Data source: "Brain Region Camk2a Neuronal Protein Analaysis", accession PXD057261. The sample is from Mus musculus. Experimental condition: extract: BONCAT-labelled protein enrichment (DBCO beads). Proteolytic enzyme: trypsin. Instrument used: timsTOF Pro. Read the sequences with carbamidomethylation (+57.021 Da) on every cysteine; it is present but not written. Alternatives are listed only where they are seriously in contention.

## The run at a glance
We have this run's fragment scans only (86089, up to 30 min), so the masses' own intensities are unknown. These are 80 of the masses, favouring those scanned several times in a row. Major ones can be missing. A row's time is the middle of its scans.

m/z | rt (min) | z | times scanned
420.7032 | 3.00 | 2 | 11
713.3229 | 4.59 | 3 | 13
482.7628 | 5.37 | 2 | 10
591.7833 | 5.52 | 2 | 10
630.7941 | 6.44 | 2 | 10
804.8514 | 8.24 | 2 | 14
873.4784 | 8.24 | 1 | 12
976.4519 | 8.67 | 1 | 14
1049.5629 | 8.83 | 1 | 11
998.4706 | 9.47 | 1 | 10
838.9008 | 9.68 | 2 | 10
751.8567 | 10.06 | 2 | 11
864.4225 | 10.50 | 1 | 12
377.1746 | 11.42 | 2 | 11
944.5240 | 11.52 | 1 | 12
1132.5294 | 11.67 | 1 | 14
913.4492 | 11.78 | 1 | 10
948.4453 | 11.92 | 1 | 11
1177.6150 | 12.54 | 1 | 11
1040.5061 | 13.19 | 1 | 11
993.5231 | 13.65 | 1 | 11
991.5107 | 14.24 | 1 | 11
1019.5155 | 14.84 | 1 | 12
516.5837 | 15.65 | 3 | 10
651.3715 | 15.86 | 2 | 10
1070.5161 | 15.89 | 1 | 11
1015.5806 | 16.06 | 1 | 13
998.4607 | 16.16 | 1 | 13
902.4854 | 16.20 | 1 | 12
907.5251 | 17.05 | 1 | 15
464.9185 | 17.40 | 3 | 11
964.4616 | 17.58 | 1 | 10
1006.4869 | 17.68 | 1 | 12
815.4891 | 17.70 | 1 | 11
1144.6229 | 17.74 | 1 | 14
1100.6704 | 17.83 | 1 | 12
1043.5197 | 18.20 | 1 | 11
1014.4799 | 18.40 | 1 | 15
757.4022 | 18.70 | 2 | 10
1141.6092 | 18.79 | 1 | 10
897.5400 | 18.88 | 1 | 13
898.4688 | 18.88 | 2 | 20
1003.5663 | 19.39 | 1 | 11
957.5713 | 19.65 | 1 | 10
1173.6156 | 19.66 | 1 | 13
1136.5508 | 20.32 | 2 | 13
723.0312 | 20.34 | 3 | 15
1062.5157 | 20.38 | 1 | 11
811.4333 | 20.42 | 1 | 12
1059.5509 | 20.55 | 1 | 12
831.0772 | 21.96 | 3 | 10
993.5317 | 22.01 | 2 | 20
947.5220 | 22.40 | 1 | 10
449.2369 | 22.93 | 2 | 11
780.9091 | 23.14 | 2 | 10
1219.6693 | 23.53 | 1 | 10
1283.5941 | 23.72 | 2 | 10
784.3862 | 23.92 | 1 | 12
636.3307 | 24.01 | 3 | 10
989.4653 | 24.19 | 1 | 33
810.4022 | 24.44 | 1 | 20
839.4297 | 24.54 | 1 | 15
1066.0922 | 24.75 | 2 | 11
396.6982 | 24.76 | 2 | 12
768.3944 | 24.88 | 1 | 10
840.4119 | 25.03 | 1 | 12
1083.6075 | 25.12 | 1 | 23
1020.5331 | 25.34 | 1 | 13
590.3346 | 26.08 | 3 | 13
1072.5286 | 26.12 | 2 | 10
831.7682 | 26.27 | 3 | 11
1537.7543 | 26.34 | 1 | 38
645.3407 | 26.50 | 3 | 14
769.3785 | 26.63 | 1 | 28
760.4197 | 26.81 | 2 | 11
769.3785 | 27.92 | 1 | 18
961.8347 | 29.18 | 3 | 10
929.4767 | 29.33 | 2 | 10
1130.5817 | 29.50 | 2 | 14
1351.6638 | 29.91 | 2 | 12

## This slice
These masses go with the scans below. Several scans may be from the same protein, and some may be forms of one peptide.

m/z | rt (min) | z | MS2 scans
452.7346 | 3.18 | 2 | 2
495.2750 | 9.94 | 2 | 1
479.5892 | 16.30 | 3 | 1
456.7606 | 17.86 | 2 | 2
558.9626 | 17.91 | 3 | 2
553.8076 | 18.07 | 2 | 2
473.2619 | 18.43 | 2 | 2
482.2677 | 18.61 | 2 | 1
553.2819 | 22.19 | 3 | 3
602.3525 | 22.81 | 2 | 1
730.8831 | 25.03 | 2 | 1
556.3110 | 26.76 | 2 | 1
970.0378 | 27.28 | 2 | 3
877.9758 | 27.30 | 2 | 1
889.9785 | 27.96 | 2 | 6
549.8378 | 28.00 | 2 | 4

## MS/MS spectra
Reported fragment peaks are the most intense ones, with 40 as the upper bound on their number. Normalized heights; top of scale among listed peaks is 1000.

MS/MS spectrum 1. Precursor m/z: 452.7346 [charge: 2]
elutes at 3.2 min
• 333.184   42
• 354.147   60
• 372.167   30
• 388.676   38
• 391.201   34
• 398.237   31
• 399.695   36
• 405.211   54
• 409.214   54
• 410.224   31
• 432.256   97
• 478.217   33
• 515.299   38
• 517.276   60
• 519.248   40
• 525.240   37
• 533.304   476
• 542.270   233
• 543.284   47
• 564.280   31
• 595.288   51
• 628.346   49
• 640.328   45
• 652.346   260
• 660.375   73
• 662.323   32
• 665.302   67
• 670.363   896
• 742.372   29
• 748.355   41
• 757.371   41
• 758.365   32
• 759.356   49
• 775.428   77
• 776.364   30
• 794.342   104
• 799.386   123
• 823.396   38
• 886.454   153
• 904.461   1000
Sequence: SFHTERK
Est. probability: 98%
Lower-ranked matches: none found
Fragment matches: 372.167 = b(3), 432.256 = y(3), 515.299 = y(4)-H2O, 533.304 = y(4), 652.346 = y(5)-H2O, 670.363 = y(5), 758.365 = b(6), 904.461 = precursor

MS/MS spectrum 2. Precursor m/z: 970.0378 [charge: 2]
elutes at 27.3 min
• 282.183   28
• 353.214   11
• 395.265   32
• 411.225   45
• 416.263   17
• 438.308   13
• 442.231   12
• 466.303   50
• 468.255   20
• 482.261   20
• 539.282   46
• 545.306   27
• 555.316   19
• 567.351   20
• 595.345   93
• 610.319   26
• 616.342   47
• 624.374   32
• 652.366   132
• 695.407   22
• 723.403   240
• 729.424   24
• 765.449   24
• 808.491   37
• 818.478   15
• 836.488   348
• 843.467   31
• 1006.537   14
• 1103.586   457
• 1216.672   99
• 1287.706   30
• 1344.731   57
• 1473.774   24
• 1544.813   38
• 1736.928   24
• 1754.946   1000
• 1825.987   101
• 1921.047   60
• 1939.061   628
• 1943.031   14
Sequence: IAPLAEGALPYNLAELQR
Est. probability: 99%
Lower-ranked matches: none found
Fragment matches: 282.183 = b(3), 395.265 = b(4), 411.225 = int(PLAE), 416.263 = y(3), 438.308 = a(5), 442.231 = int(AELQ), 466.303 = b(5), 539.282 = int(PLAEGA), 545.306 = y(4), 567.351 = a(6), 595.345 = b(6), 616.342 = y(5), 624.374 = a(7), 652.366 = b(7), 695.407 = a(8), 723.403 = b(8), 729.424 = y(6), 808.491 = a(9), 818.478 = b(9)-H2O, 836.488 = b(9), 843.467 = y(7), 1006.537 = y(8), 1103.586 = y(9), 1216.672 = y(10), 1287.706 = y(11), 1344.731 = y(12), 1473.774 = y(13), 1544.813 = y(14), 1736.928 = y(16)-H2O, 1754.946 = y(16), 1825.987 = y(17), 1939.061 = precursor

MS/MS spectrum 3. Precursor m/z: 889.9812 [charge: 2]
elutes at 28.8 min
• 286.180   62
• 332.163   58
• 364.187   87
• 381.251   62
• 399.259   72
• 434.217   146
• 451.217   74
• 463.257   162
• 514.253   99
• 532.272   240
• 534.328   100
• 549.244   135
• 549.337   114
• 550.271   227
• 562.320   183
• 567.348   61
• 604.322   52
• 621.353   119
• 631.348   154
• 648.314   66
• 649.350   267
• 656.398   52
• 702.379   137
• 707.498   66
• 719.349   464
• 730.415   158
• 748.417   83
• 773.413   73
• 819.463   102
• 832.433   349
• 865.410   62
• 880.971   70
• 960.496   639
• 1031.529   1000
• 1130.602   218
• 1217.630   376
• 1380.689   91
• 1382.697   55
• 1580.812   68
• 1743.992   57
Sequence: VVSLYSVAAGLAVDCVR
Est. probability: 99%
Lower-ranked matches: none found
Fragment matches: 286.180 = b(3), 364.187 = int(SLY), 381.251 = b(4)-H2O, 399.259 = b(4), 434.217 = y(3), 451.217 = int(SLYS), 463.257 = int(VSLY), 534.328 = a(5), 549.244 = y(4), 562.320 = b(5), 631.348 = b(6)-H2O, 648.314 = y(5), 649.350 = b(6), 719.349 = y(6), 730.415 = b(7)-H2O, 748.417 = b(7), 819.463 = b(8), 832.433 = y(7), 880.971 = precursor-H2O++, 960.496 = y(9), 1031.529 = y(10), 1130.602 = y(11), 1217.630 = y(12), 1380.689 = y(13), 1580.812 = y(15)

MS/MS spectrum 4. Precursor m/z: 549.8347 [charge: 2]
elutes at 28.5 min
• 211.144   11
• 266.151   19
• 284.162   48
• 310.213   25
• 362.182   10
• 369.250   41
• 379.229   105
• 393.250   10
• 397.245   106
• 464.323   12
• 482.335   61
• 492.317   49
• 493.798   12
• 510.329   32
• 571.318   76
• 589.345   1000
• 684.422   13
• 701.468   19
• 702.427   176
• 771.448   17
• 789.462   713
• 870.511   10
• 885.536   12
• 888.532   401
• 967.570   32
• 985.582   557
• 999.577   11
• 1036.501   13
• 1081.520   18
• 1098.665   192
Sequence: LPVSIPLFGR
Est. probability: 99%
Lower-ranked matches: none found
Fragment matches: 211.144 = b(2), 266.151 = int(PVS-H2O), 284.162 = int(PVS), 310.213 = b(3), 362.182 = y(3)-NH3, 369.250 = a(4), 397.245 = b(4), 482.335 = a(5), 492.317 = b(5)-H2O, 510.329 = b(5), 589.345 = y(5), 702.427 = y(6), 771.448 = y(7)-H2O, 789.462 = y(7), 888.532 = y(8), 967.570 = y(9)-H2O, 985.582 = y(9), 1098.665 = precursor

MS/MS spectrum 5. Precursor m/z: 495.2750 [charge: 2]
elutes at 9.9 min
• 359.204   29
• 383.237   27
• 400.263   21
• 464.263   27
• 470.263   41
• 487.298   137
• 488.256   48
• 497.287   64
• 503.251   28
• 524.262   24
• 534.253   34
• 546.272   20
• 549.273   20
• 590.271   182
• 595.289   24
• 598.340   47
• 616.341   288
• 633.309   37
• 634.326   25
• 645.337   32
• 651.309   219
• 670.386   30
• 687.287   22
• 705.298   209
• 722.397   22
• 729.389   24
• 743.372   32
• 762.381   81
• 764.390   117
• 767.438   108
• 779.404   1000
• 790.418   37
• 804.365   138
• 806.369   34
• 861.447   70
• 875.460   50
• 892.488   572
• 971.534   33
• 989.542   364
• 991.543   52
Sequence: PLYESPRK
Est. probability: 99%
Lower-ranked matches: none found
Fragment matches: 383.237 = y(3)-NH3, 400.263 = y(3), 487.298 = y(4), 503.251 = b(4), 616.341 = y(5), 762.381 = y(6)-NH3, 779.404 = y(6), 875.460 = y(7)-NH3, 892.488 = y(7), 989.542 = precursor

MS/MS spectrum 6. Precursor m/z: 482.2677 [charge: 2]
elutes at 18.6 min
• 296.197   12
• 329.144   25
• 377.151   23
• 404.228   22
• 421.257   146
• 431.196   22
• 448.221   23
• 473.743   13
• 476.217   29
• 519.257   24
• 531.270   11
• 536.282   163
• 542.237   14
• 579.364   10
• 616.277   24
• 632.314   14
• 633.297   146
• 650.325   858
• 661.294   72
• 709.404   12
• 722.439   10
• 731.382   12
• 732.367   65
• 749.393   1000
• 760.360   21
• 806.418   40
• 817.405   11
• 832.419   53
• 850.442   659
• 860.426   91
Sequence: LTVNDFVR
Est. probability: 99%
Lower-ranked matches: none found
Fragment matches: 296.197 = b(3)-H2O, 329.144 = int(VND), 404.228 = y(3)-NH3, 421.257 = y(3), 476.217 = int(VNDF), 519.257 = y(4)-NH3, 536.282 = y(4), 632.314 = y(5)-H2O, 633.297 = y(5)-NH3, 650.325 = y(5), 731.382 = y(6)-H2O, 732.367 = y(6)-NH3, 749.393 = y(6), 850.442 = y(7)

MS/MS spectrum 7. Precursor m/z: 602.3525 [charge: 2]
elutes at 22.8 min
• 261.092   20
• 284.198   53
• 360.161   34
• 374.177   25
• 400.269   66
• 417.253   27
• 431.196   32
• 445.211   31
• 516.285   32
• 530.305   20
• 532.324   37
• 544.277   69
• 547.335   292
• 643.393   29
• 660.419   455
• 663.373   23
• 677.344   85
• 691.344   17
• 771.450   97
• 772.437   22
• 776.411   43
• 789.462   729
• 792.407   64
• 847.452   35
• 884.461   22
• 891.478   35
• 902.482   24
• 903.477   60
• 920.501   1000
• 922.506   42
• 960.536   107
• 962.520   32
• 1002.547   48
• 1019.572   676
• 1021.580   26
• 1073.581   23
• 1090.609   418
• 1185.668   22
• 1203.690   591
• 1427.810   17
Sequence: IAVMELFRPK
Est. probability: 99%
Lower-ranked matches: none found
Fragment matches: 261.092 = int(ME), 284.198 = b(3), 360.161 = int(VME), 374.177 = int(MEL), 400.269 = y(3), 431.196 = int(AVME), 516.285 = a(5), 530.305 = y(4)-NH3, 544.277 = b(5), 547.335 = y(4), 643.393 = y(5)-NH3, 660.419 = y(5), 771.450 = y(6)-H2O, 772.437 = y(6)-NH3, 789.462 = y(6), 903.477 = y(7)-NH3, 920.501 = y(7), 960.536 = b(8), 1002.547 = y(8)-NH3, 1019.572 = y(8), 1073.581 = y(9)-NH3, 1090.609 = y(9), 1203.690 = precursor

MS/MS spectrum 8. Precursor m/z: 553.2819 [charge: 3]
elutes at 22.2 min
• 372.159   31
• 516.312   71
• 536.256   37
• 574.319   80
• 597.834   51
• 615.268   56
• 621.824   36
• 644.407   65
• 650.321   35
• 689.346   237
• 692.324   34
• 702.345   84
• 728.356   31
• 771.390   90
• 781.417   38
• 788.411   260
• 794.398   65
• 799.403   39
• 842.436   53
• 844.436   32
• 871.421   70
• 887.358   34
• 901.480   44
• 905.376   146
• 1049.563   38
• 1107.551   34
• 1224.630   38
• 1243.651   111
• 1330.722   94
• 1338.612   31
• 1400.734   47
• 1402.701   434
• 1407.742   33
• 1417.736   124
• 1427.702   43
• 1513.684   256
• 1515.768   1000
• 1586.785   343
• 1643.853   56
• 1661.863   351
Sequence: unidentified

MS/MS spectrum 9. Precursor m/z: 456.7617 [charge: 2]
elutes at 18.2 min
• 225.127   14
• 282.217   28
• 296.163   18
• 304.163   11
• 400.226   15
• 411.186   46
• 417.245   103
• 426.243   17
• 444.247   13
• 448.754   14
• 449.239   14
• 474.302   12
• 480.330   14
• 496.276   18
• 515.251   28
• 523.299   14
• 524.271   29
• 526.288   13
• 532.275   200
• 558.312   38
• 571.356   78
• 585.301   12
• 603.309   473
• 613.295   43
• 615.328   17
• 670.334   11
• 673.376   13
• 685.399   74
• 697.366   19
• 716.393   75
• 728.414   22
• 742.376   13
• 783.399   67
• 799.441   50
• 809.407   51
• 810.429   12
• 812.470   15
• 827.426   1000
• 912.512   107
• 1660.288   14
Sequence: LT[-18.0106]LADIER
Est. probability: 90%
Lower-ranked matches: none found
Fragment matches: 282.217 = a(3), 304.163 = y(2), 400.226 = y(7)++, 417.245 = y(3), 496.276 = b(5), 515.251 = y(4)-NH3, 532.275 = y(4), 585.301 = y(5)-H2O, 603.309 = y(5), 716.393 = y(6), 799.441 = y(7), 912.512 = precursor

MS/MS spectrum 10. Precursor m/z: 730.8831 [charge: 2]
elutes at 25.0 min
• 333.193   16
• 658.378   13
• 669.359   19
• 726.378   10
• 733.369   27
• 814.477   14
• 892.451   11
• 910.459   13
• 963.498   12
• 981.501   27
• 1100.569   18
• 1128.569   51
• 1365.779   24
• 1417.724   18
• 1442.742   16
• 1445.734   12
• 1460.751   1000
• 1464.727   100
Sequence: [+27.9949]-ILREEGPSAFWK
Est. probability: 30%
Lower-ranked matches: none found
Fragment matches: 333.193 = y(2), 669.359 = b(5), 726.378 = b(6), 892.451 = b(8)-H2O, 910.459 = b(8), 963.498 = b(9)-H2O, 981.501 = b(9), 1100.569 = a(10), 1128.569 = b(10), 1460.751 = precursor

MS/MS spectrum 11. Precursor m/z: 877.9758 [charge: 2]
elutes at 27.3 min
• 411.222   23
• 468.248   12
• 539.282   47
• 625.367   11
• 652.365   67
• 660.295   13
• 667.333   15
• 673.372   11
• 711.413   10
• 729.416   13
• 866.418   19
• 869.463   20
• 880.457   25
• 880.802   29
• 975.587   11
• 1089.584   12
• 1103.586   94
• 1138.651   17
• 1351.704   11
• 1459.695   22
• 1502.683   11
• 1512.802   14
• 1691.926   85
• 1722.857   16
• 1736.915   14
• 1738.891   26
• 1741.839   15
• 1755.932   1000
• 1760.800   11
Compared with scan 2, the neutral mass is about 184.12 Da lighter. The peaks in common include that scan's y(6) and y(9). Shifted by that mass: scan 2's b(6) to 411.222 (b(4) here), b(7) to 468.248 (b(5) here), b(8) to 539.282 (b(6) here), b(9) to 652.365 (b(7) here).
Sequence: PLAEGALPYNLAELQR
Est. probability: 90%
Lower-ranked matches: none found
Fragment matches: 411.222 = b(4), 468.248 = b(5), 539.282 = b(6), 652.365 = b(7), 711.413 = y(6)-H2O, 729.416 = y(6), 869.463 = precursor-NH3++, 1103.586 = y(9)

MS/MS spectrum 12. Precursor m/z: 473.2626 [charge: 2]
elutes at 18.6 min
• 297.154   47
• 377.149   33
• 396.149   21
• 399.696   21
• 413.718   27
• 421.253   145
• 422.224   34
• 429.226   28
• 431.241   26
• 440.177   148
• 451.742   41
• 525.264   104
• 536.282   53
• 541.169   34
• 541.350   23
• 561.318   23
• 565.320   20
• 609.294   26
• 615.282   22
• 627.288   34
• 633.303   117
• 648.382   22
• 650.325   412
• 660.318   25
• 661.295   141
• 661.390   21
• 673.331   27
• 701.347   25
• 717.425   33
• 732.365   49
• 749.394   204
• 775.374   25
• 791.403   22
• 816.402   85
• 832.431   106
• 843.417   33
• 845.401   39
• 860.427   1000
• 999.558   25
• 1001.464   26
Against scan 6, this peptide measures about 18.01 Da lighter. The peaks in common include that scan's y(3), y(4), y(5) and y(6). Shifted by that mass: scan 6's y(7) to 832.431.
Sequence: LT[-18.0106]VNDFVR
Est. probability: 90%
Lower-ranked matches: none found
Fragment matches: 297.154 = int(T[-18.0106]VN), 421.253 = y(3), 525.264 = b(5), 536.282 = y(4), 633.303 = y(5)-NH3, 650.325 = y(5), 732.365 = y(6)-NH3, 749.394 = y(6), 832.431 = y(7)

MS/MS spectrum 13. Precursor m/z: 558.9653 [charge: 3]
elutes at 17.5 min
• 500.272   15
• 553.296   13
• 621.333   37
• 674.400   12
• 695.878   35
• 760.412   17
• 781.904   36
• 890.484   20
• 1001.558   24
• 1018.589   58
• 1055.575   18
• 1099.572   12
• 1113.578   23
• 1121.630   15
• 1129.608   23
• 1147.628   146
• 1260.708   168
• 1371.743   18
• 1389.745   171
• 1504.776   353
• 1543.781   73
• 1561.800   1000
Sequence: LGDELEQIRPSVYR
Est. probability: 99%
Lower-ranked matches: none found
Fragment matches: 553.296 = precursor-NH3+++, 621.333 = y(5), 760.412 = y(6)-NH3, 1001.558 = y(8)-NH3, 1018.589 = y(8), 1129.608 = y(9)-H2O, 1147.628 = y(9), 1260.708 = y(10), 1371.743 = y(11)-H2O, 1389.745 = y(11), 1504.776 = y(12), 1543.781 = y(13)-H2O, 1561.800 = y(13)

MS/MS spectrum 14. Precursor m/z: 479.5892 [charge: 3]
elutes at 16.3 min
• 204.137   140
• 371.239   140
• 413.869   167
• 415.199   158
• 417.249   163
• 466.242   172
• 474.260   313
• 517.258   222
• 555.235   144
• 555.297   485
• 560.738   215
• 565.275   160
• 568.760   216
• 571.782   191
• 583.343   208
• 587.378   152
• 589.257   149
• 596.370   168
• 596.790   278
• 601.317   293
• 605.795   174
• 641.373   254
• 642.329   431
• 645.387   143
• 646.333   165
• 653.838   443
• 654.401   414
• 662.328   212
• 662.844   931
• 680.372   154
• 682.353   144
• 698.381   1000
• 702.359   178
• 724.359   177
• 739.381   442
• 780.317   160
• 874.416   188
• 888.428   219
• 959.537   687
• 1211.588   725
Sequence: ILREEGPSAFW[+3.9949]K
Est. probability: 85%
Lower-ranked matches: none found
Fragment matches: 415.199 = int(REE), 555.297 = y(4), 596.790 = y(10)-H2O++, 605.795 = y(10)++, 641.373 = b(5), 642.329 = y(5), 653.838 = y(11)-NH3++, 662.328 = y(11)++, 680.372 = b(6)-H2O, 698.381 = b(6), 739.381 = y(6)

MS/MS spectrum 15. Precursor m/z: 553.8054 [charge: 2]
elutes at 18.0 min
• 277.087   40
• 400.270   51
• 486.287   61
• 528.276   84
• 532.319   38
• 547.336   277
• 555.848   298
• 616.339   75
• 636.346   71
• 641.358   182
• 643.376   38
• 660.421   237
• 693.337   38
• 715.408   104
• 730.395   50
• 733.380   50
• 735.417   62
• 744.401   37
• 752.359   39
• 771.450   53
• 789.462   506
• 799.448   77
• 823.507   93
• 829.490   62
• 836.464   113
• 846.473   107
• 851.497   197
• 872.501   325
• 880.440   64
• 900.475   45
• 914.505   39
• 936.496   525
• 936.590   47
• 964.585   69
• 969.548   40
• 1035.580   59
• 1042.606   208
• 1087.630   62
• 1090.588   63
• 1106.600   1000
Against scan 7, the neutral mass is about 97.09 Da lighter. Shared peaks include scan 7's y(3), y(4), y(5) and y(6).
Sequence: AVM[+15.9949]ELFRPK
Est. probability: 99%
Lower-ranked matches: none found
Fragment matches: 400.270 = y(3), 547.336 = y(4), 660.421 = y(5), 771.450 = y(6)-H2O, 789.462 = y(6), 799.448 = b(7)-CH4SO, 872.501 = y(7)-CH4SO, 936.496 = y(7), 1035.580 = y(8), 1106.600 = precursor

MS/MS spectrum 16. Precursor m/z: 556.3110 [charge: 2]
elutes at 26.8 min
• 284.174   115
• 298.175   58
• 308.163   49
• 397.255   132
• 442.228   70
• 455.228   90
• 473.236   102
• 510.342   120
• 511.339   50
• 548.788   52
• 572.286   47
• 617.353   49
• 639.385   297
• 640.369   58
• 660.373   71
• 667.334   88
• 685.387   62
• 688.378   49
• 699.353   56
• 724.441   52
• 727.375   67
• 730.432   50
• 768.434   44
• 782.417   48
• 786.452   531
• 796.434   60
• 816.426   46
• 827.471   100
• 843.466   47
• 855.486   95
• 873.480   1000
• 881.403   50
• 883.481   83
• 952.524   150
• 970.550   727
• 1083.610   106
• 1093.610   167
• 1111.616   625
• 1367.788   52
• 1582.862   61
Sequence: [+27.9949]-LPSFELLHK
Est. probability: 90%
Lower-ranked matches: none found
Fragment matches: 284.174 = y(2), 298.175 = a(3), 308.163 = b(3)-H2O, 397.255 = y(3), 455.228 = b(4)-H2O, 473.236 = b(4), 510.342 = y(4), 639.385 = y(5), 768.434 = y(6)-H2O, 786.452 = y(6), 855.486 = y(7)-H2O, 873.480 = y(7), 952.524 = y(8)-H2O, 970.550 = y(8), 1111.616 = precursor

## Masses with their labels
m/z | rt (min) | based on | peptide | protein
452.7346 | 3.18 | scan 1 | SFHTERK | Ddb1
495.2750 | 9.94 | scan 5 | PLYESPRK | Ddb1
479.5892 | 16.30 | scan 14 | ILREEGPSAFW[+3.9949]K | Slc25a12
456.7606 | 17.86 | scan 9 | LT[-18.0106]LADIER | Slc25a12
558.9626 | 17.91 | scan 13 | LGDELEQIRPSVYR | Bok
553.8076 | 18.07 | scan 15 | AVM[+15.9949]ELFRPK | Ddb1
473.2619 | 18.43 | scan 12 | LT[-18.0106]VNDFVR | Slc25a12 (or a close relative)
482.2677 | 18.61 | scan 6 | LTVNDFVR | Slc25a12 (or a close relative)
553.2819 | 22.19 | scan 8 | not assigned | -
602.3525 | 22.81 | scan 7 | IAVMELFRPK | Ddb1
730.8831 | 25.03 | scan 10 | [+27.9949]-ILREEGPSAFWK (only a guess) | Slc25a12, if the peptide is right
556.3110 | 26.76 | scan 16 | [+27.9949]-LPSFELLHK | Ddb1
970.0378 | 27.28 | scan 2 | IAPLAEGALPYNLAELQR | Slc25a12
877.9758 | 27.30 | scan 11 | PLAEGALPYNLAELQR | Slc25a12
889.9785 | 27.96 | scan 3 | VVSLYSVAAGLAVDCVR | Bok
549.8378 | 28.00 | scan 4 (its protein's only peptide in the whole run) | LPVSIPLFGR | Prr7 (rests on one peptide)

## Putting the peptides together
- Scans 1, 5, 7, 15 and 16: 5 peptides of DNA damage-binding protein 1 (Ddb1, Q3U1J4). These scans cover residues 61-70, 571-579, 716-723 and 1075-1081 of its 1140 residues.
- Scans 2, 6, 9, 11, 12 and 14: 5 peptides of Electrogenic aspartate/glutamate antiporter SLC25A12, mitochondrial (Slc25a12, Q8BH59). These scans cover residues 284-309, 407-414 and 567-578 of its 677 residues. 1 of the peptides could also come from a close relative. Scan 10 may belong here too.
- Scans 3 and 13: 2 peptides of Bcl-2-related ovarian killer protein (Bok, O35425). These scans cover residues 74-87 and 124-140 of its 213 residues.